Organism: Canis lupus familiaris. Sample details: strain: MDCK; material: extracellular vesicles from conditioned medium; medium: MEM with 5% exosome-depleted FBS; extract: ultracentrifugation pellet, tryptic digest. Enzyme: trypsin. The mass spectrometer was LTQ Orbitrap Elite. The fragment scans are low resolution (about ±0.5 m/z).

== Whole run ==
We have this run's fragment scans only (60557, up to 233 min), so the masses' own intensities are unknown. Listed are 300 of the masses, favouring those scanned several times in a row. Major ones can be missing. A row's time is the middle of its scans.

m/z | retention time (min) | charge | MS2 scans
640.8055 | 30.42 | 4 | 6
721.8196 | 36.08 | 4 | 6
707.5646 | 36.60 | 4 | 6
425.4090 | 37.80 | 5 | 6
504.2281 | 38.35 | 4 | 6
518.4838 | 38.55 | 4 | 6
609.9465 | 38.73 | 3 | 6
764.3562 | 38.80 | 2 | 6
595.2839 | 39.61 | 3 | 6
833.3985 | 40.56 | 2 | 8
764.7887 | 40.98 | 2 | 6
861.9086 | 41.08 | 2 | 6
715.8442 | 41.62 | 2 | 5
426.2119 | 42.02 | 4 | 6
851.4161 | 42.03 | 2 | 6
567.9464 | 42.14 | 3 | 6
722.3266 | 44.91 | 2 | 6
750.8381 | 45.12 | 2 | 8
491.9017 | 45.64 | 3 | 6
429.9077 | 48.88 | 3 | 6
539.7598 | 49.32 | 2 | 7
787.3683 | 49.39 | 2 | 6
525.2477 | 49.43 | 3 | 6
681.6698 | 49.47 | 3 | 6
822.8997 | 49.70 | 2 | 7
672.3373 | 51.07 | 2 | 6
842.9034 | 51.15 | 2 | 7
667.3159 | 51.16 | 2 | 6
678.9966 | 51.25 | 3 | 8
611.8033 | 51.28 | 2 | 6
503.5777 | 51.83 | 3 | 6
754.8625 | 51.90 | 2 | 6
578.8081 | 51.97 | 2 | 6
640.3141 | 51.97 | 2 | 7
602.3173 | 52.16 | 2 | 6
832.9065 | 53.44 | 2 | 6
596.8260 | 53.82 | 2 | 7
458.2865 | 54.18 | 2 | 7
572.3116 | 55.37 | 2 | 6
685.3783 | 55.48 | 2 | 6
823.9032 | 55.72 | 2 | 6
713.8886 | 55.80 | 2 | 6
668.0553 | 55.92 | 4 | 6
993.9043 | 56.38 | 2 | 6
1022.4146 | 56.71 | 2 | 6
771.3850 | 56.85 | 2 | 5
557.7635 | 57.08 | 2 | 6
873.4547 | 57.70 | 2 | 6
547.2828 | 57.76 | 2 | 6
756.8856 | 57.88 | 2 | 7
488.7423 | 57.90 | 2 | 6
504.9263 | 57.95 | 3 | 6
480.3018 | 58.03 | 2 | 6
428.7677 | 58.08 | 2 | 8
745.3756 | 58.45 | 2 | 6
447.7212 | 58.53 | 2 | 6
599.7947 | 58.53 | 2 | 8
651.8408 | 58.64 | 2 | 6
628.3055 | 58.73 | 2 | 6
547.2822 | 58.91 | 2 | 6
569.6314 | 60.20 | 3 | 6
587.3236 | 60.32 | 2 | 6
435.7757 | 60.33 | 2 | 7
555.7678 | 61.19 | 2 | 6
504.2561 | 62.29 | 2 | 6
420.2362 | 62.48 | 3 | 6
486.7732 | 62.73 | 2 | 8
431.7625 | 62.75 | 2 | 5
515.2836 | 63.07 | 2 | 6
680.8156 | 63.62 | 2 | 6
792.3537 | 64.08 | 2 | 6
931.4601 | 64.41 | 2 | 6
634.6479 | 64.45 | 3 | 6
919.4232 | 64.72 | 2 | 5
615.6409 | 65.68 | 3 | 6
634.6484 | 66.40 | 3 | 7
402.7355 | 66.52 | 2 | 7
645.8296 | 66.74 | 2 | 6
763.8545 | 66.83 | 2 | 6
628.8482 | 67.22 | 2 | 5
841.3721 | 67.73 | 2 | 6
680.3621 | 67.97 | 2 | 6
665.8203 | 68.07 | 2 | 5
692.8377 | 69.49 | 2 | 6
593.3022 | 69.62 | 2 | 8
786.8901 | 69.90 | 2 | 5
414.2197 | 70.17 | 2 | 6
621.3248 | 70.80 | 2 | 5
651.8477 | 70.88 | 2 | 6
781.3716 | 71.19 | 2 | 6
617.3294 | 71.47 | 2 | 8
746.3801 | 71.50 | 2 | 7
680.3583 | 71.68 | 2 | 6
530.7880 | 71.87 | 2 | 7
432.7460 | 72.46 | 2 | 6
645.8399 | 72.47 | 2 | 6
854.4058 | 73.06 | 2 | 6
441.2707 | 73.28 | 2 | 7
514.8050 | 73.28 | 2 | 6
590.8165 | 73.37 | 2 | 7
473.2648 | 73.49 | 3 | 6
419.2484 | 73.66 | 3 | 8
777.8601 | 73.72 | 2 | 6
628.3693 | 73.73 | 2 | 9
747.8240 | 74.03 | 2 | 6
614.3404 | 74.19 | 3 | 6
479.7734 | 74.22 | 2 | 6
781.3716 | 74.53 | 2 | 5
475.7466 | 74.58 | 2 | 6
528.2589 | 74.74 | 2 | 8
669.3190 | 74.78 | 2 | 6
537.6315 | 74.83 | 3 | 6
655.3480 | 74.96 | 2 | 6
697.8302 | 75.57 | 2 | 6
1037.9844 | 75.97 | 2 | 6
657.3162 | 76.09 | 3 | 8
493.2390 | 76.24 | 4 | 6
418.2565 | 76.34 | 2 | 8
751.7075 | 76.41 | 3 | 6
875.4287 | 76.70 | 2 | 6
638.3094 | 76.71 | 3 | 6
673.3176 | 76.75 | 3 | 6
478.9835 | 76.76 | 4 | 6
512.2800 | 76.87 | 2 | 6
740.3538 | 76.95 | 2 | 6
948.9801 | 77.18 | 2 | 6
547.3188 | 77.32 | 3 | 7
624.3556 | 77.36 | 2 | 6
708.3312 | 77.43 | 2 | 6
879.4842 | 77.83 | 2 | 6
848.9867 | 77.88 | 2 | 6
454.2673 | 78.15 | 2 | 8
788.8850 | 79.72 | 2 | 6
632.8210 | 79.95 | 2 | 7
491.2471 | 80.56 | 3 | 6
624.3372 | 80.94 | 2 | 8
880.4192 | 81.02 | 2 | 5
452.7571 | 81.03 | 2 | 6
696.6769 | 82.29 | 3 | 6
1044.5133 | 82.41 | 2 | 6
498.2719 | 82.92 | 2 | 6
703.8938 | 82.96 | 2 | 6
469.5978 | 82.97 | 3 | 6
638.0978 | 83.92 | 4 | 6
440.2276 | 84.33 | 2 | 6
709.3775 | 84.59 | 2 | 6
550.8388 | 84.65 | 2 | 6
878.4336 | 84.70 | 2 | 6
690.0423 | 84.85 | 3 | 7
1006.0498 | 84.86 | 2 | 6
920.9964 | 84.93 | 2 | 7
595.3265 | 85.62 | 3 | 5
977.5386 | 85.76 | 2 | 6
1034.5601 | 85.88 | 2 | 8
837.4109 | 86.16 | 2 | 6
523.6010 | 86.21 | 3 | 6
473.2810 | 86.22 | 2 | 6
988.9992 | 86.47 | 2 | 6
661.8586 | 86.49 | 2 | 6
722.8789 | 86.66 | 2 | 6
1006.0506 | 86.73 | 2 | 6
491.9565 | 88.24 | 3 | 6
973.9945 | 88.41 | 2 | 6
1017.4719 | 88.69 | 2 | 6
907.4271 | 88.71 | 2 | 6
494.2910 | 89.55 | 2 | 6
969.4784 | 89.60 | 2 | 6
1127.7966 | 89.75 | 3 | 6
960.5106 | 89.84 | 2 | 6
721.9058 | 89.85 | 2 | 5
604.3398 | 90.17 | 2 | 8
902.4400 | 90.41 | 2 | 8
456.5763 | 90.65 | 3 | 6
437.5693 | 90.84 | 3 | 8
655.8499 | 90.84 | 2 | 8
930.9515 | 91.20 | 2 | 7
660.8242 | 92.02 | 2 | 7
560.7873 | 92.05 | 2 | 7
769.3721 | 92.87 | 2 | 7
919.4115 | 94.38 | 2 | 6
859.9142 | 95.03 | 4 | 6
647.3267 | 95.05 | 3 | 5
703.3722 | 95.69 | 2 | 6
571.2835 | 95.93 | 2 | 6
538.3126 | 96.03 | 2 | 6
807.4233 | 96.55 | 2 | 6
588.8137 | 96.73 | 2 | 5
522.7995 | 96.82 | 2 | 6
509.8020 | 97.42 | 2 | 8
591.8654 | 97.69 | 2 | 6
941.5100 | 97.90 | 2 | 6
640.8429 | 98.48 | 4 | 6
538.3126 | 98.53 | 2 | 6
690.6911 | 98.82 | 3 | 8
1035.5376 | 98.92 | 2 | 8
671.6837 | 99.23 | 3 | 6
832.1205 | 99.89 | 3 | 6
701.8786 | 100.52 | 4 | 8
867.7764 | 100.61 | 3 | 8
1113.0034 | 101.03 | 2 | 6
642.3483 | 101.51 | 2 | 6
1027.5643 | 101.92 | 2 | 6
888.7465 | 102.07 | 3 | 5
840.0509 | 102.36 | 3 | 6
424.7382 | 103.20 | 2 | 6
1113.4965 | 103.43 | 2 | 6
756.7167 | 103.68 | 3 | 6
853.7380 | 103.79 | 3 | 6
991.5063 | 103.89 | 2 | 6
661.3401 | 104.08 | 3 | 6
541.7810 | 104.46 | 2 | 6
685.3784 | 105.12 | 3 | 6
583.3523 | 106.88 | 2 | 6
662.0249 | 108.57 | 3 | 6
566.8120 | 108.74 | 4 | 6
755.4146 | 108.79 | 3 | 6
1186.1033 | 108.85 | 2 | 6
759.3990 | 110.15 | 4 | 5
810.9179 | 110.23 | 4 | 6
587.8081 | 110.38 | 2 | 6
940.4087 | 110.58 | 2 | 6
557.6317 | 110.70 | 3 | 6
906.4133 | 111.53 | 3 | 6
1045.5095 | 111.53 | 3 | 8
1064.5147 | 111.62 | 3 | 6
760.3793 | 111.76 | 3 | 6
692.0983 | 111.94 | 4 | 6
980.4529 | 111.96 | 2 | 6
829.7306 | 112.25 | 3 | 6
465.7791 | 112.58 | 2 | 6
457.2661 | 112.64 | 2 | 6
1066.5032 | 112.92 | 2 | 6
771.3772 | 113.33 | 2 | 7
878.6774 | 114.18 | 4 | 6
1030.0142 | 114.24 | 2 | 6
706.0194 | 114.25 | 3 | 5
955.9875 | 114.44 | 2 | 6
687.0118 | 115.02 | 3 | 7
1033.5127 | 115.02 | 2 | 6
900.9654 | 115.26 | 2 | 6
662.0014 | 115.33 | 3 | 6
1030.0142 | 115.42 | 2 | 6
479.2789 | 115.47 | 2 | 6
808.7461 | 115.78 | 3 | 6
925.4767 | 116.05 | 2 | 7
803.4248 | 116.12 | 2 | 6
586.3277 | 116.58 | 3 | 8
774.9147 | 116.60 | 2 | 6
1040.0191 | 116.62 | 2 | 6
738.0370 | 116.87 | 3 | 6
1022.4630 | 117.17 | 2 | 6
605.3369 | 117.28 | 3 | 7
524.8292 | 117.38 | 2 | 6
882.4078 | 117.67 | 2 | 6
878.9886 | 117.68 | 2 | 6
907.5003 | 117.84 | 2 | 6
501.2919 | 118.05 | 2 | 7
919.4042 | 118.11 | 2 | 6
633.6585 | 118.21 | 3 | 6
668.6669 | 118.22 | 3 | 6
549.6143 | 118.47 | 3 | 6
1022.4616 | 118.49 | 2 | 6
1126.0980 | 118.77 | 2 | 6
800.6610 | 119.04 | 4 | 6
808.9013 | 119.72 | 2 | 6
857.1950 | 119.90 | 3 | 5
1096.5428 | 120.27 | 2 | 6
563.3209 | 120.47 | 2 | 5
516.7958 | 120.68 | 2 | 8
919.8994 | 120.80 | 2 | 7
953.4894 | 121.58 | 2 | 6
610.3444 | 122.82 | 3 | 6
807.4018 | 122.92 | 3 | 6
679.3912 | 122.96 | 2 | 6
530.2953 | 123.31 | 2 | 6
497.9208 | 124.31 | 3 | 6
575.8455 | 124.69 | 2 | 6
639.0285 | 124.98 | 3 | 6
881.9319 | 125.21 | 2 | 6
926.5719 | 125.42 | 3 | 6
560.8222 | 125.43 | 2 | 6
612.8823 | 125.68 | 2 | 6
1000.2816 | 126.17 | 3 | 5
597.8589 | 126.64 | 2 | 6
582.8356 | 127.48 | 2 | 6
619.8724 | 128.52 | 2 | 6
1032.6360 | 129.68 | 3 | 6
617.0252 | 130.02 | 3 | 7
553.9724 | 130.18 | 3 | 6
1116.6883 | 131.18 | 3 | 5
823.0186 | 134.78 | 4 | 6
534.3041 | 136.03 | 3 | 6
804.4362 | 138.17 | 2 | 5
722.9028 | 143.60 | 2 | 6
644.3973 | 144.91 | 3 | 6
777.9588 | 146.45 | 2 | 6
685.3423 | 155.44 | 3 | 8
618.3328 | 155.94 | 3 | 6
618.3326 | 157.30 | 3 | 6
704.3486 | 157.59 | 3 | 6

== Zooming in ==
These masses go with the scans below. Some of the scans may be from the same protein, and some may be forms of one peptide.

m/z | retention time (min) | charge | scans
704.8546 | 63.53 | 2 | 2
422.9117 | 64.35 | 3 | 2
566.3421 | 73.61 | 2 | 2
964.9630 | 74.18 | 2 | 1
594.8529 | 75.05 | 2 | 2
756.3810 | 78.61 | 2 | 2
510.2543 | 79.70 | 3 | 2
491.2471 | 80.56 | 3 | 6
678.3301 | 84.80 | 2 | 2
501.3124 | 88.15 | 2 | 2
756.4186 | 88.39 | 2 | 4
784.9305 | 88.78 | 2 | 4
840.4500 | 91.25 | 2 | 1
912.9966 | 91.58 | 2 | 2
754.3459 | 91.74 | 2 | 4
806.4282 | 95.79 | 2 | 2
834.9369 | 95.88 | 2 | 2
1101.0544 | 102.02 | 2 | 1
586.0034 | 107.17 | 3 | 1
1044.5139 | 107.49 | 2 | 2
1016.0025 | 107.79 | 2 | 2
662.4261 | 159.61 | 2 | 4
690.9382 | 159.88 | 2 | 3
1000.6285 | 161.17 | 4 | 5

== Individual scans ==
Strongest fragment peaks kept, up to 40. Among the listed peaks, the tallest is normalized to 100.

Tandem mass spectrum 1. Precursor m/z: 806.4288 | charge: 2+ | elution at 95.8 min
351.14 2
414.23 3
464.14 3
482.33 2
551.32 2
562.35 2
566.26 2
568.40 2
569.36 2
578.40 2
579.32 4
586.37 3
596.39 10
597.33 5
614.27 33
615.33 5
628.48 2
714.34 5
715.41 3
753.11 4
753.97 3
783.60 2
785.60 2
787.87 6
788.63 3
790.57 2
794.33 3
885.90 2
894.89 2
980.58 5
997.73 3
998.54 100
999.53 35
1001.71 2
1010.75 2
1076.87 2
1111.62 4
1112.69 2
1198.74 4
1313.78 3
Peak annotations: 715.41 -> y6, 998.54 -> y9 +PVS, 1111.62 -> y10 +I, 1198.74 -> y11 +S, 1313.78 -> y12 +D, 414.23 -> b4, 586.37 -> a6, 596.39 -> y5-H2O or b6-H2O, 614.27 -> y5 or b6, 999.53 -> y9 13C, 1112.69 -> y10 13C
Plausible peptides:
#1 GQLDSIPVSTPLC(cam)PK | 0.99
Protein: Carboxypeptidase M (A0A8C0QGC0)

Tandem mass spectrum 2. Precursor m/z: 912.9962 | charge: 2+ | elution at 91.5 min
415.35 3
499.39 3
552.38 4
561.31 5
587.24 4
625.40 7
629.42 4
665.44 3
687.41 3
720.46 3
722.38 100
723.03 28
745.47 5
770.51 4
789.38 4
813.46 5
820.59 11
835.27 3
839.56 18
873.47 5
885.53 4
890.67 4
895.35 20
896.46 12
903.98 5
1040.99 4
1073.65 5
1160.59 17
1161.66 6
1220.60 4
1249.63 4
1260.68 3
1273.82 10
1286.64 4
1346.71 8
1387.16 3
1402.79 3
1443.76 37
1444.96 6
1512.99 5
Peak annotations: 561.31 -> y6, 745.47 -> y8 +AL, 873.47 -> y9 +Q, 1073.65 -> y11 +SI, 1160.59 -> y12 +S, 1273.82 -> y13 +I, 770.51 -> y15++ +EH, 552.38 -> b5, 665.44 -> b6 +I, 839.56 -> b8 +SS, 903.98 -> parent-H2O++, 1161.66 -> y12 13C
Plausible peptides:
#1 TALEHISSIQALAGNTAK | 0.99
Protein: HEAT repeat-containing protein 6 (HEATR6, A0A8C0Q218)

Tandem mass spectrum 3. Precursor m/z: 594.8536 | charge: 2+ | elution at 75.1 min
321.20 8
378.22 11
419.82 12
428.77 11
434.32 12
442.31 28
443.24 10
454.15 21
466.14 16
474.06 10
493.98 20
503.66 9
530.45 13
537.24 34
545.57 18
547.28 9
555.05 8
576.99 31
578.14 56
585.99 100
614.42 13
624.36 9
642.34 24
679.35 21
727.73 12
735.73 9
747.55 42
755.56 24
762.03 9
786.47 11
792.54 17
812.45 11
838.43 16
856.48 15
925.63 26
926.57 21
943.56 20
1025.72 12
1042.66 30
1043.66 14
Peak annotations: 434.32 -> y4, 547.28 -> y5 +L, 747.55 -> y7 +IS, 442.31 -> b3 +(cam)-RLD, 642.34 -> b5 +IS, 755.56 -> b6 +L, 856.48 -> b7 +T, 943.56 -> b8 +S, 1042.66 -> b9 +V, 537.24 -> b4-H2O, 624.36 -> b5-H2O, 925.63 -> b8-H2O, 1025.72 -> b9-NH3, 614.42 -> a5, 585.99 -> parent-H2O++, 443.24 -> b3 13C, 1043.66 -> b9 13C
Plausible peptides:
#1 (cam)-RLDISLTSVK | 0.55
#2 RLD(cam)ISLTSVK | 0.15
Too few site-determining ions to place the modification firmly.
Protein: Galectin-3-binding protein (CANT1, A0A8C0RWJ2), if the peptide is right

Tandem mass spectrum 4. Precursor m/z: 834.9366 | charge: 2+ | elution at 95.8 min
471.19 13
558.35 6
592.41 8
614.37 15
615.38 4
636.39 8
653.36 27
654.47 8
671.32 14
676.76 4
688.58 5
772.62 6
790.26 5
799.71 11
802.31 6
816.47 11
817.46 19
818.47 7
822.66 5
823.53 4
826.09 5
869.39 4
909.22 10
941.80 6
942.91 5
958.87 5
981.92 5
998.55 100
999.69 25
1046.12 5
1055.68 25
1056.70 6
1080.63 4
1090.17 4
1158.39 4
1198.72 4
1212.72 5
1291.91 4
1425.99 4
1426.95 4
Compared with scan 1, this peptide measures about 57.02 Da heavier. Shared peaks include scan 1's y9 and y11. Shifted by that mass: that scan's b4 to 471.19.
Peak annotations: 614.37 -> y5, 802.31 -> y7 +ST, 998.55 -> y9 +PV, 1198.72 -> y11 +SI, 471.19 -> b4, 558.35 -> b5 +S, 671.32 -> b6 +I, 1055.68 -> b10, 653.36 -> b6-H2O, 826.09 -> parent-H2O++, 615.38 -> y5 13C, 999.69 -> y9 13C, 1056.70 -> b10 13C
Plausible peptides:
#1 (cam)-GQLDSIPVSTPLC(cam)PK | 0.70
Protein: Carboxypeptidase M (A0A8C0QGC0), if the peptide is right

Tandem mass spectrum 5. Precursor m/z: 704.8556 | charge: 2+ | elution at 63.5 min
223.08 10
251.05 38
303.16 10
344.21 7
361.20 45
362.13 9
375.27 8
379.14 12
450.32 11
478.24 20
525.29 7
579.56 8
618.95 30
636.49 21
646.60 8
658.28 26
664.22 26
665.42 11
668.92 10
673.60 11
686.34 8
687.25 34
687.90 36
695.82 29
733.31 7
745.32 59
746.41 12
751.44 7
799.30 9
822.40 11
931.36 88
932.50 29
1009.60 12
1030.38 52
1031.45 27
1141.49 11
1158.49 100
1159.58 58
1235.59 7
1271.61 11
Peak annotations: 303.16 -> y2 +QR, 658.28 -> y5 +PEE, 745.32 -> y6 +S, 931.36 -> y7 +W, 1030.38 -> y8 +V, 1158.49 -> y9 +Q, 579.56 -> y9++, 1271.61 -> y10 +L, 636.49 -> y10++, 251.05 -> b2 +HL, 379.14 -> b3 +Q, 478.24 -> b4 +V, 664.22 -> b5 +W, 751.44 -> b6 +S, 1141.49 -> y9-NH3, 361.20 -> b3-H2O, 733.31 -> b6-H2O, 223.08 -> a2, 450.32 -> a4, 695.82 -> parent-H2O++, 746.41 -> y6 13C, 932.50 -> y7 13C, 1031.45 -> y8 13C, 1159.58 -> y9 13C
Plausible peptides:
#1 HLQVWSPEEQR | 0.99
Protein: NPC1 like intracellular cholesterol transporter 1 (NPC1L1, A0A8C0TPF8)

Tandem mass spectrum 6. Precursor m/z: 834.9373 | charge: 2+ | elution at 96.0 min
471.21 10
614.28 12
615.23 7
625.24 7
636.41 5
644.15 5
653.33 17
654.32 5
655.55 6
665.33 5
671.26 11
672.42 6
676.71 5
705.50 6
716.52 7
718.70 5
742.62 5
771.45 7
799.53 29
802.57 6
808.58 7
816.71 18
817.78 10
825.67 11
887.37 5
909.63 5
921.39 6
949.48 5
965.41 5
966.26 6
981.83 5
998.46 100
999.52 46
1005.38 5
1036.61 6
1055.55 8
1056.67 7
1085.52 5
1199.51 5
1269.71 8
Peak annotations: 614.28 -> y5, 998.46 -> y9, 471.21 -> b4, 671.26 -> b6 +SI, 1055.55 -> b10, 653.33 -> b6-H2O, 825.67 -> parent-H2O++, 672.42 -> b6 13C, 999.52 -> y9 13C, 1056.67 -> b10 13C
Plausible peptides:
#1 (cam)-GQLDSIPVSTPLC(cam)PK | 0.25
#2 GQLD(cam)SIPVSTPLC(cam)PK | 0.10
Too few site-determining ions to place the modification firmly.
Protein: Carboxypeptidase M (A0A8C0QGC0), if the peptide is right

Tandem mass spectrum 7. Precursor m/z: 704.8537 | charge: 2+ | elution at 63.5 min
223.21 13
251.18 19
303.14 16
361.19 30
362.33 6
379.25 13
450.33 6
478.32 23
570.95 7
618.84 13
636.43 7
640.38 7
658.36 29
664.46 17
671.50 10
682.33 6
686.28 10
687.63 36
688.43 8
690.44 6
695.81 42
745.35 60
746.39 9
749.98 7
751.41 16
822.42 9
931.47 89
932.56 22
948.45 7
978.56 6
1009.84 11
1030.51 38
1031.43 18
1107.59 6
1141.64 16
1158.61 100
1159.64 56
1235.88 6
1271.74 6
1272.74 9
The same precursor as scan 5 and at about the same time. Shared peaks include that scan's b6, y2, y5, y6, y7, y8, y9 and y10.
Peak annotations: 303.14 -> y2 +QR, 658.36 -> y5 +PEE, 745.35 -> y6 +S, 931.47 -> y7 +W, 1030.51 -> y8 +V, 1158.61 -> y9 +Q, 1271.74 -> y10 +L, 251.18 -> b2 +HL, 379.25 -> b3 +Q, 478.32 -> b4 +V, 664.46 -> b5 +W, 751.41 -> b6 +S, 640.38 -> y5-H2O, 1141.64 -> y9-NH3, 570.95 -> y9-H2O++, 361.19 -> b3-H2O, 223.21 -> a2, 450.33 -> a4, 695.81 -> parent-H2O++, 746.39 -> y6 13C, 932.56 -> y7 13C, 1031.43 -> y8 13C, 1159.64 -> y9 13C
Plausible peptides:
#1 HLQVWSPEEQR | 0.99
Protein: NPC1 like intracellular cholesterol transporter 1 (NPC1L1, A0A8C0TPF8)

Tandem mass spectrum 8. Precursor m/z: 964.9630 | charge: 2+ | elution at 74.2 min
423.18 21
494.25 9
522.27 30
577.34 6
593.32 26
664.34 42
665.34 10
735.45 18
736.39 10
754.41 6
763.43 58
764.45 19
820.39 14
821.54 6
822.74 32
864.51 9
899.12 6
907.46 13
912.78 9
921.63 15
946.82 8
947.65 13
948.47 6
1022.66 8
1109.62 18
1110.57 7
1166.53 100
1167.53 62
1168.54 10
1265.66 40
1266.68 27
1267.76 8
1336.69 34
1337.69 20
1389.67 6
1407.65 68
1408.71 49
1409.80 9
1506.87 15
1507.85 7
Peak annotations: 577.34 -> y4, 864.51 -> y7 +EAS, 1022.66 -> y9 +TG, 1109.62 -> y10 +S, 1166.53 -> y11 +G, 1336.69 -> y13 +AV, 1407.65 -> y14 +A, 1506.87 -> y15 +V, 822.74 -> y16++ +H, 423.18 -> b4, 522.27 -> b5 +V, 593.32 -> b6 +A, 763.43 -> b8 +AV, 820.39 -> b9 +G, 907.46 -> b10 +S, 1389.67 -> y14-H2O, 494.25 -> a5, 664.34 -> y5 or b7, 735.45 -> y6 or a8, 1265.66 -> y12 or b14, 764.45 -> b8 13C, 821.54 -> b9 13C, 1110.57 -> y10 13C, 1167.53 -> y11 13C, 1337.69 -> y13 13C, 1408.71 -> y14 13C, 1507.85 -> y15 13C
Plausible peptides:
#1 DAVHVAAVGSTGEASSWER | 0.99
Protein: Small integral membrane protein 1 (SMIM1, A0A8C0QL13)

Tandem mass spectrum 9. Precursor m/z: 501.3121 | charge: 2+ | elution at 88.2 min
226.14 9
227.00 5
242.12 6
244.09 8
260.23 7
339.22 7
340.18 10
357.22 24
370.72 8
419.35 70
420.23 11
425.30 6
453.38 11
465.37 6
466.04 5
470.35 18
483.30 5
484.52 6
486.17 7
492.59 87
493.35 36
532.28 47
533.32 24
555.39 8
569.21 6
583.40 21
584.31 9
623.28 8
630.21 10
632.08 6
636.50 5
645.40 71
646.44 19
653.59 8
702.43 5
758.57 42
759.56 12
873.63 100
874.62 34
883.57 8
Peak annotations: 419.35 -> y3 +PFR, 532.28 -> y4 +L, 645.40 -> y5 +L, 758.57 -> y6 +I, 873.63 -> y7 +D, 244.09 -> b2 +KD, 357.22 -> b3 +I, 470.35 -> b4 +L, 583.40 -> b5 +L, 226.14 -> b2-H2O, 339.22 -> b3-H2O, 340.18 -> b3-NH3, 453.38 -> b4-NH3, 555.39 -> a5, 492.59 -> parent-H2O++, 420.23 -> y3 13C, 584.31 -> b5 13C, 646.44 -> y5 13C, 759.56 -> y6 13C, 874.62 -> y7 13C
Plausible peptides:
#1 KDILLPFR | 0.98
Protein: Carboxypeptidase M (A0A8C0QGC0)

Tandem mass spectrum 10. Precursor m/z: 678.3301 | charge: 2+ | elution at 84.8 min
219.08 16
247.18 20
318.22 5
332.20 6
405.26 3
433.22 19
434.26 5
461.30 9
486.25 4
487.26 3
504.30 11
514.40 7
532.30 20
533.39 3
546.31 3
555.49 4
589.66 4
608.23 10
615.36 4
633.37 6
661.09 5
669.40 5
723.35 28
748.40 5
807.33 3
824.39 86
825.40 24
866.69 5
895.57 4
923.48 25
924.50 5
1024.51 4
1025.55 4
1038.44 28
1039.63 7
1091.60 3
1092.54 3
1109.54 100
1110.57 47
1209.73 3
Peak annotations: 332.20 -> y3 +GQK, 461.30 -> y4 +E, 608.23 -> y5 +F, 723.35 -> y6 +D, 824.39 -> y7 +T, 923.48 -> y8 +V, 1038.44 -> y9 +D, 1109.54 -> y10 +A, 555.49 -> y10++, 247.18 -> b2 +FV, 318.22 -> b3 +A, 433.22 -> b4 +D, 532.30 -> b5 +V, 633.37 -> b6 +T, 748.40 -> b7 +D, 895.57 -> b8 +F, 1024.51 -> b9 +E, 1209.73 -> b11 +GQ, 807.33 -> y7-NH3, 1091.60 -> y10-H2O, 1092.54 -> y10-NH3, 546.31 -> y10-H2O++, 514.40 -> b5-H2O, 615.36 -> b6-H2O, 219.08 -> a2, 405.26 -> a4, 504.30 -> a5, 669.40 -> parent-H2O++, 434.26 -> b4 13C, 533.39 -> b5 13C, 825.40 -> y7 13C, 924.50 -> y8 13C, 1039.63 -> y9 13C, 1110.57 -> y10 13C
Plausible peptides:
#1 FVADVTDFEGQK | 0.99
Protein: Galectin-3-binding protein (CANT1, A0A8C0RWJ2)

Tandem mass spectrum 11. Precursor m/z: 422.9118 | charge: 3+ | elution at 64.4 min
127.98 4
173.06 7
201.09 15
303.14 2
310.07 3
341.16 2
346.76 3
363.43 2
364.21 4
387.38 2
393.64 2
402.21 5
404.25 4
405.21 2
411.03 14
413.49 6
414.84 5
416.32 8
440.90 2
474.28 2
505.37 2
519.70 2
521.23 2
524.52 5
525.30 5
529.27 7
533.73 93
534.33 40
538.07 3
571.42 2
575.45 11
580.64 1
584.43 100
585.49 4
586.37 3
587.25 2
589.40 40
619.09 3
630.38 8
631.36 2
Peak annotations: 303.14 -> y2 +QR, 416.32 -> y3 +L, 529.27 -> y4 +L, 630.38 -> y5 +T, 440.90 -> y7++ +HL, 505.37 -> y8++ +E, 533.73 -> y9++ +G, 584.43 -> y10++ +T, 201.09 -> b2 +VT, 575.45 -> y10-H2O++, 173.06 -> a2, 631.36 -> y5 13C
Plausible peptides:
#1 VTGEHLTLLQR | 0.99
Protein: NPC1 like intracellular cholesterol transporter 1 (NPC1L1, A0A8C0TPF8)

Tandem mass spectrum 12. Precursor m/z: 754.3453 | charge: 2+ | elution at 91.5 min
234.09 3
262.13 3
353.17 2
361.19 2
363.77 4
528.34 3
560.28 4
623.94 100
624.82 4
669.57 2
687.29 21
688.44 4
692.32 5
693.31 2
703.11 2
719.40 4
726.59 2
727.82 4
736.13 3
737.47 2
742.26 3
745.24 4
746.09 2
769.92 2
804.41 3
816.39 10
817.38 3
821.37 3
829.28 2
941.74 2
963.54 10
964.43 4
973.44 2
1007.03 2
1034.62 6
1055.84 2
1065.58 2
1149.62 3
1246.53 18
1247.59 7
Peak annotations: 361.19 -> y3 +VSR, 687.29 -> y6 +PND, 816.39 -> y7 +E, 963.54 -> y8 +F, 1034.62 -> y9 +A, 1149.62 -> y10 +D, 623.94 -> y11++ +P, 692.32 -> b6, 821.37 -> b7 +E, 528.34 -> b5-NH3, 804.41 -> b7-NH3, 234.09 -> a2, 1246.53 -> b11 or y11, 688.44 -> y6 13C, 693.31 -> b6 13C, 817.38 -> y7 13C, 964.43 -> y8 13C
Plausible peptides:
#1 NFPDAFEPNDVSR | 0.99
Protein: Carboxypeptidase M (A0A8C0QGC0)

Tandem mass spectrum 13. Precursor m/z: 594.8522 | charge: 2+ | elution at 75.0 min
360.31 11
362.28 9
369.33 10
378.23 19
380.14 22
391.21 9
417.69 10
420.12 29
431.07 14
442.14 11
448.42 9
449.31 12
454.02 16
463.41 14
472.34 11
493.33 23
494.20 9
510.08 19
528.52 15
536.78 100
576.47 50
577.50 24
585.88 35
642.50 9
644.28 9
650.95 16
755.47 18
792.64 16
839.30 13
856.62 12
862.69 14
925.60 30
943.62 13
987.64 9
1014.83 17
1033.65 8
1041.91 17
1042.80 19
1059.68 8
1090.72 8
Peak annotations: 862.69 -> y8, 442.14 -> b3 +(cam)-RLD, 642.50 -> b5 +IS, 755.47 -> b6 +L, 856.62 -> b7 +T, 943.62 -> b8 +S, 1042.80 -> b9 +V, 925.60 -> b8-H2O, 585.88 -> parent-H2O++
Plausible peptides:
#1 (cam)-RLDISLTSVK | 0.50
#2 RLD(cam)ISLTSVK | 0.10
Too few site-determining ions to place the modification firmly.
Protein: Galectin-3-binding protein (CANT1, A0A8C0RWJ2), if the peptide is right

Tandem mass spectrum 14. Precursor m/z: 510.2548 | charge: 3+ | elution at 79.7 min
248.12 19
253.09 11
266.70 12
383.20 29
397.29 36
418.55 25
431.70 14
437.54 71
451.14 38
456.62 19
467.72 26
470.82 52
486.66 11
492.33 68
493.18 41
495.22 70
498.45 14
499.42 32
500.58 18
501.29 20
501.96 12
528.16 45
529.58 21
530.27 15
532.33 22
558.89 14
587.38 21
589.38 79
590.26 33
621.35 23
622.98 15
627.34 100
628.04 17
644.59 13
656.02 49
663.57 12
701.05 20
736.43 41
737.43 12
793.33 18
Peak annotations: 532.33 -> y4, 266.70 -> y4++, 589.38 -> y5 +G, 736.43 -> y6 +F, 437.54 -> y7++ +H, 501.29 -> y8++ +Q, 558.89 -> y9++ +D, 627.34 -> y10++ +H, 701.05 -> y11++ +F, 467.72 -> y11+++, 528.16 -> b4, 793.33 -> b6 +QH, 397.29 -> b6++, 470.82 -> b7++ +F, 499.42 -> b8++ +G, 621.35 -> b10++ +PF, 248.12 -> a2, 590.26 -> y5 13C, 737.43 -> y6 13C
Plausible peptides:
#1 (cam)-AFHDQHFGPFLR | 0.85
Protein: NPC1 like intracellular cholesterol transporter 1 (NPC1L1, A0A8C0TPF8)

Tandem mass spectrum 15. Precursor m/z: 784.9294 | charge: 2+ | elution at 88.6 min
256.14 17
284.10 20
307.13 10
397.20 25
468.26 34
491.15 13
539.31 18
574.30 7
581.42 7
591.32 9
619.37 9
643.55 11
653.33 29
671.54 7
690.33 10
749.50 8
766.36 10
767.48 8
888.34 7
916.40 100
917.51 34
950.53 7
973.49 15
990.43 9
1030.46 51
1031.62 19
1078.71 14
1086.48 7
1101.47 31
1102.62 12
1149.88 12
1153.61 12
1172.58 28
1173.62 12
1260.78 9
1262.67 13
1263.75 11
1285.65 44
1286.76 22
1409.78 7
Peak annotations: 307.13 -> y2 +C(cam)K, 491.15 -> y4 +AL, 619.37 -> y5 +Q, 690.33 -> y6 +A, 916.40 -> y8 +PE, 1030.46 -> y9 +N, 1101.47 -> y10 +A, 1172.58 -> y11 +A, 1285.65 -> y12 +L, 643.55 -> y12++, 284.10 -> b2 +(cam)-LI, 397.20 -> b3 +L, 468.26 -> b4 +A, 539.31 -> b5 +A, 653.33 -> b6 +N, 950.53 -> b9 +PEA, 1262.67 -> b12 +QAL, 256.14 -> a2, 917.51 -> y8 13C, 1031.62 -> y9 13C, 1102.62 -> y10 13C, 1173.62 -> y11 13C, 1263.75 -> b12 13C, 1286.76 -> y12 13C
Plausible peptides:
#1 (cam)-LILAANPEAQALC(cam)K | 0.70
Protein: Galectin-3-binding protein (CANT1, A0A8C0RWJ2), if the peptide is right

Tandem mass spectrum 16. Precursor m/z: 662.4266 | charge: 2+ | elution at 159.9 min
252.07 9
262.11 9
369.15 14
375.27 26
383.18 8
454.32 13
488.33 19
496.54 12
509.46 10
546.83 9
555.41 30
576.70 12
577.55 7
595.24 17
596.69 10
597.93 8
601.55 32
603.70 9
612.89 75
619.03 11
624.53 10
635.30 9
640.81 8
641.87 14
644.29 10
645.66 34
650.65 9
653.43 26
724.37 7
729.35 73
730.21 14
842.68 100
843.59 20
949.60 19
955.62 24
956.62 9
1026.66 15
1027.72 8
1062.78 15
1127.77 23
Peak annotations: 262.11 -> y2 +SR, 375.27 -> y3 +L, 488.33 -> y4 +L, 601.55 -> y5 +L, 729.35 -> y6 +Q, 842.68 -> y7 +L, 955.62 -> y8 +L, 1026.66 -> y9 +A, 1127.77 -> y10 +T, 612.89 -> y11++ +P, 369.15 -> b4, 595.24 -> b6 +LL, 949.60 -> b9 +QLL, 1062.78 -> b10 +L, 555.41 -> y10-H2O++, 454.32 -> a5, 653.43 -> parent-H2O++, 730.21 -> y6 13C, 843.59 -> y7 13C, 956.62 -> y8 13C, 1027.72 -> y9 13C
Plausible peptides:
#1 VPTALLQLLLSR | 0.99
Protein: Galectin-3-binding protein (CANT1, A0A8C0RWJ2)

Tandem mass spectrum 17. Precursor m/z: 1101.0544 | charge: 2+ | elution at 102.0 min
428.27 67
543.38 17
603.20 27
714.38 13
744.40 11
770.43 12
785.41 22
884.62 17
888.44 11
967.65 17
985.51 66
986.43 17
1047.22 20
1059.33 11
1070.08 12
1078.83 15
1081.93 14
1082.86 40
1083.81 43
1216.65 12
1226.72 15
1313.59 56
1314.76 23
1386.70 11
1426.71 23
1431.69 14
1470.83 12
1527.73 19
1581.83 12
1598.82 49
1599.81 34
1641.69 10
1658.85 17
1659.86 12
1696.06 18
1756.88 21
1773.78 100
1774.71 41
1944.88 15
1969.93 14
Peak annotations: 428.27 -> y4, 543.38 -> y5 +D, 770.43 -> y7 +NI, 985.51 -> y9 +TN, 1226.72 -> y11 +QI, 1313.59 -> y12 +S, 1426.71 -> y13 +L, 714.38 -> y13++, 1598.82 -> y15 +AT, 1944.88 -> y18 +C(cam)AD, 603.20 -> b5, 888.44 -> b8 +ATL, 1216.65 -> b11 +SQI, 1431.69 -> b13 +TN, 1658.85 -> b15 +NI, 1773.78 -> b16 +D, 1969.93 -> b18 +PV, 1581.83 -> y15-NH3, 1641.69 -> b15-NH3, 1756.88 -> b16-NH3, 1527.73 -> y14 or b14-H2O, 986.43 -> y9 13C, 1314.76 -> y12 13C, 1599.81 -> y15 13C, 1659.86 -> b15 13C, 1774.71 -> b16 13C
Plausible peptides:
#1 (cam)-KAC(cam)ADATLSQITNNIDPVGR | 0.60
#2 K(cam)AC(cam)ADATLSQITNNIDPVGR | 0.10
Too few site-determining ions to place the modification firmly.
Protein: Guanine nucleotide-binding protein G(I)/G(S)/G(T) subunit beta-1 (GNB1, P62872), if the peptide is right

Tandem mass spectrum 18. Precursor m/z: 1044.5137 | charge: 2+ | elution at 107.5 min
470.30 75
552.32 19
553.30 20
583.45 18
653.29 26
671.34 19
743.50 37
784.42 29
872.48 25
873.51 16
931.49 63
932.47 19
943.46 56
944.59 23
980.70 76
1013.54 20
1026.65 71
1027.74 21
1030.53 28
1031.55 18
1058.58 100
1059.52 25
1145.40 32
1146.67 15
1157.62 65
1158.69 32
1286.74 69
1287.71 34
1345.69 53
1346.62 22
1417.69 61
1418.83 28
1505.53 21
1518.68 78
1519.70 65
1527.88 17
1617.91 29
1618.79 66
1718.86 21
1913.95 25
Peak annotations: 470.30 -> y4, 583.45 -> y5 +L, 743.50 -> y6 +C(cam), 872.48 -> y7 +E, 943.46 -> y8 +A, 1058.58 -> y9 +D, 1157.62 -> y10 +V, 1286.74 -> y11 +E, 1417.69 -> y12 +M, 1518.68 -> y13 +T, 1617.91 -> y14 +V, 1718.86 -> y15 +T, 980.70 -> y18++ +PGS, 671.34 -> b7, 931.49 -> b9 +ME, 1030.53 -> b10 +V, 1345.69 -> b13 +DAE, 1505.53 -> b14 +C(cam), 1618.79 -> b15 +L, 1913.95 -> b18 +PVV, 552.32 -> b6-H2O, 553.30 -> b6-NH3, 653.29 -> b7-H2O, 784.42 -> b8-H2O, 1013.54 -> b10-NH3, 873.51 -> y7 13C, 932.47 -> b9 13C, 944.59 -> y8 13C, 1031.55 -> b10 13C, 1059.52 -> y9 13C, 1158.69 -> y10 13C, 1287.71 -> y11 13C, 1346.62 -> b13 13C, 1418.83 -> y12 13C, 1519.70 -> y13 13C
Plausible peptides:
#1 (cam)-APGSTVTMEVDAEC(cam)LPVVR | 0.85
Protein: Galectin-3-binding protein (CANT1, A0A8C0RWJ2)

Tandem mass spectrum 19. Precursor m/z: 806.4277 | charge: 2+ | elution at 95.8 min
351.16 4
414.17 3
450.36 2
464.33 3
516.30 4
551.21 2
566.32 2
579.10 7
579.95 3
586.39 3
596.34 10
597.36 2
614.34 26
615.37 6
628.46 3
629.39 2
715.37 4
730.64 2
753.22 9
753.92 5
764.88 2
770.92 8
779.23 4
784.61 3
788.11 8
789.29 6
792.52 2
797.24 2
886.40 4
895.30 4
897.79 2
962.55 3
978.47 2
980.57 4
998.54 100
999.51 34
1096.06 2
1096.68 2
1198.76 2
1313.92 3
The same precursor as scan 1 and at about the same time. Shared peaks include scan 1's b4, y6 and y9.
Peak annotations: 715.37 -> y6, 998.54 -> y9 +PVS, 414.17 -> b4, 792.52 -> b8-H2O, 586.39 -> a6, 596.34 -> b6-H2O or y5-H2O, 614.34 -> y5 or b6, 999.51 -> y9 13C
Plausible peptides:
#1 GQLDSIPVSTPLC(cam)PK | 0.90
Protein: Carboxypeptidase M (A0A8C0QGC0)

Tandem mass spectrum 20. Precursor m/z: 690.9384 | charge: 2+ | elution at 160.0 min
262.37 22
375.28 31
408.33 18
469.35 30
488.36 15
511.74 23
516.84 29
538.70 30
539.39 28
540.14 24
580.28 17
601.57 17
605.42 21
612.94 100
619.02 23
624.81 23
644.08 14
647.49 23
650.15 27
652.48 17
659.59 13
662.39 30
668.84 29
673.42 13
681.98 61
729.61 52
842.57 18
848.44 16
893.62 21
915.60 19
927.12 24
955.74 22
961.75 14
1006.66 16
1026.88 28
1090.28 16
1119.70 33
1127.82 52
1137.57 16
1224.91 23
Relative to scan 16, this peptide measures about 57.02 Da heavier. The peaks in common include scan 16's y4, y5, y6, y7, y8, y9, y10 and y11++. Moved by the same mass: scan 16's b6 to 652.48, b9 to 1006.66, b10 to 1119.70.
Peak annotations: 262.37 -> y2 +SR, 375.28 -> y3 +L, 488.36 -> y4 +L, 601.57 -> y5 +L, 729.61 -> y6 +Q, 842.57 -> y7 +L, 955.74 -> y8 +L, 1026.88 -> y9 +A, 1127.82 -> y10 +T, 1224.91 -> y11 +P, 612.94 -> y11++, 539.39 -> b5, 652.48 -> b6 +L, 893.62 -> b8 +QL, 1006.66 -> b9 +L, 1119.70 -> b10 +L, 408.33 -> b4-H2O, 681.98 -> parent-H2O++
Plausible peptides:
#1 (cam)-VPTALLQLLLSR | 0.85
Protein: Galectin-3-binding protein (CANT1, A0A8C0RWJ2)

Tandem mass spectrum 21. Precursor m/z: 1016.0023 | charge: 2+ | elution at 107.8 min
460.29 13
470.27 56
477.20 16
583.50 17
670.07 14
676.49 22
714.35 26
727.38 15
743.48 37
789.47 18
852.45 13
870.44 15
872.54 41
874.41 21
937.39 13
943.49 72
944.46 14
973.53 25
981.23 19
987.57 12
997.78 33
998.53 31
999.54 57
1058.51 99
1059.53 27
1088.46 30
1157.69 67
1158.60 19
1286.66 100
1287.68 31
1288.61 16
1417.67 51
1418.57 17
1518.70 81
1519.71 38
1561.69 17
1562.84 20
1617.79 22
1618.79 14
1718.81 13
Against scan 18, the neutral mass is about 57.02 Da lighter. The peaks in common include that scan's y8, y9, y10, y11, y12, y13, y14 and y15. Shifted by that mass: that scan's b9 to 874.41, b10 to 973.53, b13 to 1288.61, b15 to 1561.69.
Peak annotations: 470.27 -> y4, 583.50 -> y5 +L, 743.48 -> y6 +C(cam), 872.54 -> y7 +E, 943.49 -> y8 +A, 1058.51 -> y9 +D, 1157.69 -> y10 +V, 1286.66 -> y11 +E, 1417.67 -> y12 +M, 1518.70 -> y13 +T, 1617.79 -> y14 +V, 1718.81 -> y15 +T, 874.41 -> b9, 973.53 -> b10 +V, 1088.46 -> b11 +D, 1288.61 -> b13 +AE, 1561.69 -> b15 +C(cam)L, 727.38 -> b8-H2O, 944.46 -> y8 13C, 1059.53 -> y9 13C, 1158.60 -> y10 13C, 1287.68 -> y11 13C, 1418.57 -> y12 13C, 1519.71 -> y13 13C, 1562.84 -> b15 13C, 1618.79 -> y14 13C
Plausible peptides:
#1 APGSTVTMEVDAEC(cam)LPVVR | 0.99
Protein: Galectin-3-binding protein (CANT1, A0A8C0RWJ2)

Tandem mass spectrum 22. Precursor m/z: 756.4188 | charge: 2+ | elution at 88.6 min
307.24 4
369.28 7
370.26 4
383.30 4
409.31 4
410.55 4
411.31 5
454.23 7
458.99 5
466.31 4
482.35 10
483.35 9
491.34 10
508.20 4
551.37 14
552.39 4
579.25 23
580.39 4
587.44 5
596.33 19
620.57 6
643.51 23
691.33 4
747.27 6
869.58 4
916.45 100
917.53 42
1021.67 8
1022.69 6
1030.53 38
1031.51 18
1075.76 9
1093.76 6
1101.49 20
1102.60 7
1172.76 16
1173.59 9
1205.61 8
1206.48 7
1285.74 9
Peak annotations: 307.24 -> y2 +C(cam)K, 491.34 -> y4 +AL, 916.45 -> y8, 458.99 -> y8++, 1030.53 -> y9 +N, 1101.49 -> y10 +A, 551.37 -> y10++, 1172.76 -> y11 +A, 1285.74 -> y12 +L, 643.51 -> y12++, 411.31 -> b4, 482.35 -> b5 +A, 596.33 -> b6 +N, 1021.67 -> b10, 1205.61 -> b12 +AL, 579.25 -> b6-NH3, 1075.76 -> b11-NH3, 383.30 -> a4, 454.23 -> a5, 580.39 -> b6-NH3 13C, 917.53 -> y8 13C, 1022.69 -> b10 13C, 1031.51 -> y9 13C, 1102.60 -> y10 13C, 1173.59 -> y11 13C, 1206.48 -> b12 13C
Plausible peptides:
#1 LILAANPEAQALC(cam)K | 0.99
Protein: Galectin-3-binding protein (CANT1, A0A8C0RWJ2)

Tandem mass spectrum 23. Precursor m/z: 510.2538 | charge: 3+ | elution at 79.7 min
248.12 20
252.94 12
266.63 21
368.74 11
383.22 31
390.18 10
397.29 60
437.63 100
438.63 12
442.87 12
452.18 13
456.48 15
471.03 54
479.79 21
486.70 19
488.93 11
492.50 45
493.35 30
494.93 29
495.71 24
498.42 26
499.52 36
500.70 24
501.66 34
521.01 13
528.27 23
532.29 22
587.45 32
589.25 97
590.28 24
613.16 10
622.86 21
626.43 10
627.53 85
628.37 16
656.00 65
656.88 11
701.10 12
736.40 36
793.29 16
The same precursor as scan 14 and at about the same time. Shared peaks include scan 14's y4, y4++, y5, y6, y7++, y8++, y10++ and y11++.
Peak annotations: 532.29 -> y4, 266.63 -> y4++, 589.25 -> y5 +G, 736.40 -> y6 +F, 368.74 -> y6++, 437.63 -> y7++ +H, 501.66 -> y8++ +Q, 627.53 -> y10++ +HD, 701.10 -> y11++ +F, 528.27 -> b4, 793.29 -> b6 +QH, 397.29 -> b6++, 471.03 -> b7++ +F, 499.52 -> b8++ +G, 248.12 -> a2, 590.28 -> y5 13C
Plausible peptides:
#1 (cam)-AFHDQHFGPFLR | 0.75
Protein: NPC1 like intracellular cholesterol transporter 1 (NPC1L1, A0A8C0TPF8), if the peptide is right

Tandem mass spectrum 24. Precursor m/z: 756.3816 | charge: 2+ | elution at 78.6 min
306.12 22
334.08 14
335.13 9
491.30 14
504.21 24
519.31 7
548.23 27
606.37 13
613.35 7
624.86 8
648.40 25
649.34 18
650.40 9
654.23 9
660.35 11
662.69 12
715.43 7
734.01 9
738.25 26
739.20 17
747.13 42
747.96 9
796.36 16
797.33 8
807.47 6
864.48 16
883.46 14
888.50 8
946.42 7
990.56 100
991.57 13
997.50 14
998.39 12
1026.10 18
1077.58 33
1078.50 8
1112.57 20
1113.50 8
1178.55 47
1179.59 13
Peak annotations: 519.31 -> y5, 606.37 -> y6 +S, 990.56 -> y9 +PTW, 1077.58 -> y10 +S, 1178.55 -> y11 +T, 334.08 -> b2 +(cam)-LY, 504.21 -> b4-H2O, 888.50 -> b7-H2O, 306.12 -> a2, 747.13 -> parent-H2O++, 991.57 -> y9 13C, 1078.50 -> y10 13C, 1179.59 -> y11 13C
Plausible peptides:
#1 (cam)-LYTSPTWSASVSR | 0.30
Protein: Galectin-3-binding protein (CANT1, A0A8C0RWJ2), if the peptide is right

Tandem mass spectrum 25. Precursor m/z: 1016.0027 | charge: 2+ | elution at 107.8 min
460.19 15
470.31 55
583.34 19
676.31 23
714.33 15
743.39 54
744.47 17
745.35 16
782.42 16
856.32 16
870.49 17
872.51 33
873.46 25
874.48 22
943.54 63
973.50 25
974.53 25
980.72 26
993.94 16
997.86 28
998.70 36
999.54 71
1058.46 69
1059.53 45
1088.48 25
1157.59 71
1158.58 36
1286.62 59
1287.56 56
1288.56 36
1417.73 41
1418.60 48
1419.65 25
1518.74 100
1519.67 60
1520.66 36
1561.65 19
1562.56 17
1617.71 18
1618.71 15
The same precursor as scan 21 and at about the same time. Recurring here: that scan's y7, y8, y9, y10, y11, y12, y13 and y14.
Peak annotations: 470.31 -> y4, 583.34 -> y5 +L, 743.39 -> y6 +C(cam), 872.51 -> y7 +E, 943.54 -> y8 +A, 1058.46 -> y9 +D, 1157.59 -> y10 +V, 1286.62 -> y11 +E, 1417.73 -> y12 +M, 1518.74 -> y13 +T, 1617.71 -> y14 +V, 980.72 -> y18++, 745.35 -> b8, 973.50 -> b10 +EV, 1088.48 -> b11 +D, 1561.65 -> b15, 856.32 -> b9-H2O, 744.47 -> y6 13C, 1059.53 -> y9 13C, 1158.58 -> y10 13C, 1287.56 -> y11 13C, 1519.67 -> y13 13C, 1562.56 -> b15 13C, 1618.71 -> y14 13C
Plausible peptides:
#1 APGSTVTMEVDAEC(cam)LPVVR | 0.99
Protein: Galectin-3-binding protein (CANT1, A0A8C0RWJ2)

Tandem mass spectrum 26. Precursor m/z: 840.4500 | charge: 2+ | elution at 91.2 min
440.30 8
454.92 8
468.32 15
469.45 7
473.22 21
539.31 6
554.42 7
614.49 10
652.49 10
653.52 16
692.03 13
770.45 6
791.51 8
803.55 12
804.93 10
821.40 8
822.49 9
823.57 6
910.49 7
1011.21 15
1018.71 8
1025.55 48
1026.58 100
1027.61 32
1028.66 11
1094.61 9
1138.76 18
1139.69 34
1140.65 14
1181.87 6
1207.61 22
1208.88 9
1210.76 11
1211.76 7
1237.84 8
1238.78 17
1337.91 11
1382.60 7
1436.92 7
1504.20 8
Peak annotations: no ion series assigned
Plausible peptides: unidentified

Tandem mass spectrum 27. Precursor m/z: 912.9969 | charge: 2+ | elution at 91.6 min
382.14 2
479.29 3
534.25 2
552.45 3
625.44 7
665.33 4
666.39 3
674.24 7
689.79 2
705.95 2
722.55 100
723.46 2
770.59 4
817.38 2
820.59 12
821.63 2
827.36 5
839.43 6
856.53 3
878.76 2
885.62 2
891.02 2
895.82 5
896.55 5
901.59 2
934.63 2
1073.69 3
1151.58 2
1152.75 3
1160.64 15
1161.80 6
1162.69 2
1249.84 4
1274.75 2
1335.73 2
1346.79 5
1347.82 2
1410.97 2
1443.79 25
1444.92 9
Same precursor as scan 2 and at about the same time. The peaks in common include scan 2's b6, b8, y11, y12 and y15++.
Peak annotations: 674.24 -> y7, 1073.69 -> y11, 1160.64 -> y12 +S, 705.95 -> y14++ +HI, 770.59 -> y15++ +E, 665.33 -> b6, 839.43 -> b8 +SS, 1151.58 -> b11 +IQA, 1335.73 -> b13 +LA, 856.53 -> y9-NH3, 534.25 -> b5-H2O, 934.63 -> b9-H2O, 1161.80 -> y12 13C
Plausible peptides:
#1 TALEHISSIQALAGNTAK | 0.99
Protein: HEAT repeat-containing protein 6 (HEATR6, A0A8C0Q218)

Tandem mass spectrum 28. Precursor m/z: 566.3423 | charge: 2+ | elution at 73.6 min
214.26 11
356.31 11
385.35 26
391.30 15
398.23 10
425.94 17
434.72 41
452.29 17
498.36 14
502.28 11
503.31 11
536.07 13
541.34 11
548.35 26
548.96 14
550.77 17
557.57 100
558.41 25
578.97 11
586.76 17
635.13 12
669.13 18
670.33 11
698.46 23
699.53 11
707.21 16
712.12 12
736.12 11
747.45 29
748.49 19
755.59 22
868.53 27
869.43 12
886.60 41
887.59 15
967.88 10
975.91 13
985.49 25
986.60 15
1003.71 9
Peak annotations: 747.45 -> y7, 385.35 -> b3 +RLD, 498.36 -> b4 +I, 698.46 -> b6 +SL, 886.60 -> b8 +TS, 985.49 -> b9 +V, 868.53 -> b8-H2O, 434.72 -> y4 or b8-H2O++, 557.57 -> parent-H2O++, 699.53 -> b6 13C, 869.43 -> b8-H2O 13C, 887.59 -> b8 13C, 986.60 -> b9 13C
Plausible peptides:
#1 RLDISLTSVK | 0.99
Protein: Galectin-3-binding protein (CANT1, A0A8C0RWJ2)

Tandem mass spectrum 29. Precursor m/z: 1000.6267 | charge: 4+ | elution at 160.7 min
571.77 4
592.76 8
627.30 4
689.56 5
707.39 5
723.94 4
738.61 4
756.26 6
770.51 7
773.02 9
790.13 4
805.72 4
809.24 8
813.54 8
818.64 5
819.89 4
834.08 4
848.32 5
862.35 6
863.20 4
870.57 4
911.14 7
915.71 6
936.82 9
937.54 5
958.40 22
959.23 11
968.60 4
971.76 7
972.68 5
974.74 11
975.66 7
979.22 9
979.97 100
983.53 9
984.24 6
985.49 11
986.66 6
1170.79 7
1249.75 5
Peak annotations: no ion series assigned
Plausible peptides: no confident match

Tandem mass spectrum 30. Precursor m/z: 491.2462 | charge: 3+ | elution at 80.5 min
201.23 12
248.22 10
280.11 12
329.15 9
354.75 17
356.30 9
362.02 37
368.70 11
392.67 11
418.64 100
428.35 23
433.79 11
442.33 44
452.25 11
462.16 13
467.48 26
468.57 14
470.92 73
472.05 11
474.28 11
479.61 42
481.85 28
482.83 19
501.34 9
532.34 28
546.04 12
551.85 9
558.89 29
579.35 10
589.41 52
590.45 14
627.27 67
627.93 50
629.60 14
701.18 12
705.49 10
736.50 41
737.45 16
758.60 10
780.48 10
Relative to scan 14, this peptide measures about 57.03 Da lighter. The peaks in common include scan 14's y4, y5, y6, y8++, y9++, y10++ and y11++. Shifted by that mass, divided by the ion's charge: that scan's b7++ to 442.33, b8++ to 470.92.
Peak annotations: 532.34 -> y4, 589.41 -> y5 +G, 736.50 -> y6 +F, 501.34 -> y8++ +QH, 558.89 -> y9++ +D, 627.27 -> y10++ +H, 418.64 -> y10+++, 701.18 -> y11++ +F, 356.30 -> b3 +AFH, 442.33 -> b7++, 470.92 -> b8++ +G, 368.70 -> b6++ or y6++, 590.45 -> y5 13C, 737.45 -> y6 13C
Plausible peptides:
#1 AFHDQHFGPFLR | 0.99
Protein: NPC1 like intracellular cholesterol transporter 1 (NPC1L1, A0A8C0TPF8)

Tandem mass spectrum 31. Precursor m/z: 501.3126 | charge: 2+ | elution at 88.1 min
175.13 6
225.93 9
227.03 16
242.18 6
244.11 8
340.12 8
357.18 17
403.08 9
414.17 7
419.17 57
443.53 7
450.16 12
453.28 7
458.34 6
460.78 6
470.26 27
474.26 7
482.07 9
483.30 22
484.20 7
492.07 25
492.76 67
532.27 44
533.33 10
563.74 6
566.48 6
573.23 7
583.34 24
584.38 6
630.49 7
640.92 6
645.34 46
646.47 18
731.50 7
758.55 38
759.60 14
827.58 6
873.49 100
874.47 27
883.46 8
The same precursor as scan 9 and at about the same time. Recurring here: scan 9's b3, b4, b5, y3, y4, y5, y6 and y7.
Peak annotations: 175.13 -> y1 +R, 419.17 -> y3 +PF, 532.27 -> y4 +L, 645.34 -> y5 +L, 758.55 -> y6 +I, 873.49 -> y7 +D, 244.11 -> b2 +KD, 357.18 -> b3 +I, 470.26 -> b4 +L, 583.34 -> b5 +L, 827.58 -> b7 +PF, 227.03 -> b2-NH3, 340.12 -> b3-NH3, 453.28 -> b4-NH3, 492.07 -> parent-H2O++, 533.33 -> y4 13C, 584.38 -> b5 13C, 646.47 -> y5 13C, 759.60 -> y6 13C, 874.47 -> y7 13C
Plausible peptides:
#1 KDILLPFR | 0.98
Protein: Carboxypeptidase M (A0A8C0QGC0)

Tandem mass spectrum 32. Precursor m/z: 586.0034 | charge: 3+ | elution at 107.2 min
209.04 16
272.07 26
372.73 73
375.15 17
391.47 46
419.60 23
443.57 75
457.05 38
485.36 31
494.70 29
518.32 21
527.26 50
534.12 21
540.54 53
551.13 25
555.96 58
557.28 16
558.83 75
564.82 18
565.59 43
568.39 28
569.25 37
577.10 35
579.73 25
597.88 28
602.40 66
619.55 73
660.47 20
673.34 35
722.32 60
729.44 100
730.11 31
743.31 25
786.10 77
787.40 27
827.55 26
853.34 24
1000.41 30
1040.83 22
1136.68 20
Peak annotations: 419.60 -> y3 +PFR, 518.32 -> y4 +V, 619.55 -> y5 +T, 673.34 -> y11++, 729.44 -> y12++ +L, 786.10 -> y13++ +I, 540.54 -> b4, 569.25 -> b9++, 660.47 -> b11-H2O++
Plausible peptides:
#1 (cam)-KILQALEFHTVPFR | 0.45
#2 K(cam)ILQALEFHTVPFR | 0.45
Too few site-determining ions to place the modification firmly.
Protein: Galectin-3-binding protein (CANT1, A0A8C0RWJ2)

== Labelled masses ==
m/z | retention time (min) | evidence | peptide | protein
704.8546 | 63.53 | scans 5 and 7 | HLQVWSPEEQR | NPC1L1
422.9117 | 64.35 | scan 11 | VTGEHLTLLQR | NPC1L1
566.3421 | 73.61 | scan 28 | RLDISLTSVK | CANT1
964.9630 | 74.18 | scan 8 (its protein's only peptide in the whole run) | DAVHVAAVGSTGEASSWER | SMIM1 (rests on one peptide)
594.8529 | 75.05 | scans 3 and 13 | (cam)-RLDISLTSVK (uncertain) | CANT1, if the peptide is right
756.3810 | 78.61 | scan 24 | (cam)-LYTSPTWSASVSR (only a guess) | CANT1, if the peptide is right
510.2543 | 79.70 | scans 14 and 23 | (cam)-AFHDQHFGPFLR | NPC1L1
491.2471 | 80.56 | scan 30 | AFHDQHFGPFLR | NPC1L1
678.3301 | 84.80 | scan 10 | FVADVTDFEGQK | CANT1
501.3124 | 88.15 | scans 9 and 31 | KDILLPFR | Carboxypeptidase M (A0A8C0QGC0)
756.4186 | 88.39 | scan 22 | LILAANPEAQALC(cam)K | CANT1
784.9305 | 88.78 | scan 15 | (cam)-LILAANPEAQALC(cam)K (uncertain) | CANT1, if the peptide is right
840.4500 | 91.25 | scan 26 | not assigned | -
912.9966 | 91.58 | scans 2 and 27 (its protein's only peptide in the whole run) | TALEHISSIQALAGNTAK | HEATR6 (rests on one peptide)
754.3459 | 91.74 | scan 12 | NFPDAFEPNDVSR | Carboxypeptidase M (A0A8C0QGC0)
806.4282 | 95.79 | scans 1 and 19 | GQLDSIPVSTPLC(cam)PK | Carboxypeptidase M (A0A8C0QGC0)
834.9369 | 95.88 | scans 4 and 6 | (cam)-GQLDSIPVSTPLC(cam)PK (uncertain) | Carboxypeptidase M (A0A8C0QGC0), if the peptide is right
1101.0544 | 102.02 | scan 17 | (cam)-KAC(cam)ADATLSQITNNIDPVGR (uncertain) | GNB1, if the peptide is right
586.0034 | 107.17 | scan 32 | (cam)-KILQALEFHTVPFR (site uncertain) | CANT1
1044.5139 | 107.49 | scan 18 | (cam)-APGSTVTMEVDAEC(cam)LPVVR | CANT1
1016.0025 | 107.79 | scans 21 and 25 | APGSTVTMEVDAEC(cam)LPVVR | CANT1
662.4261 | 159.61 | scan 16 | VPTALLQLLLSR | CANT1
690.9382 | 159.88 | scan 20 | (cam)-VPTALLQLLLSR | CANT1
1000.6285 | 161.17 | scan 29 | not assigned | -

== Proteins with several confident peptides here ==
- Scans 1, 9, 12, 19 and 31: 3 peptides of Carboxypeptidase M (A0A8C0QGC0). These scans cover residues 248-260 and 483-505 of its 536 residues. Scans 4 and 6 may belong here too.
- Scans 5, 7, 11, 14 and 30: 3 peptides of NPC1 like intracellular cholesterol transporter 1 (NPC1L1, A0A8C0TPF8). These scans cover residues 66-76, 395-406 and 453-463 of its 1325 residues. Scan 23 may belong here too.
- Scans 10, 16, 18, 20, 21, 22, 25, 28 and 32: 6 peptides of Galectin-3-binding protein (CANT1, A0A8C0RWJ2). These scans cover residues 553-585, 595-604, 678-689, 755-768 and 881-892 of its 936 residues. Scans 3, 13, 15 and 24 may belong here too.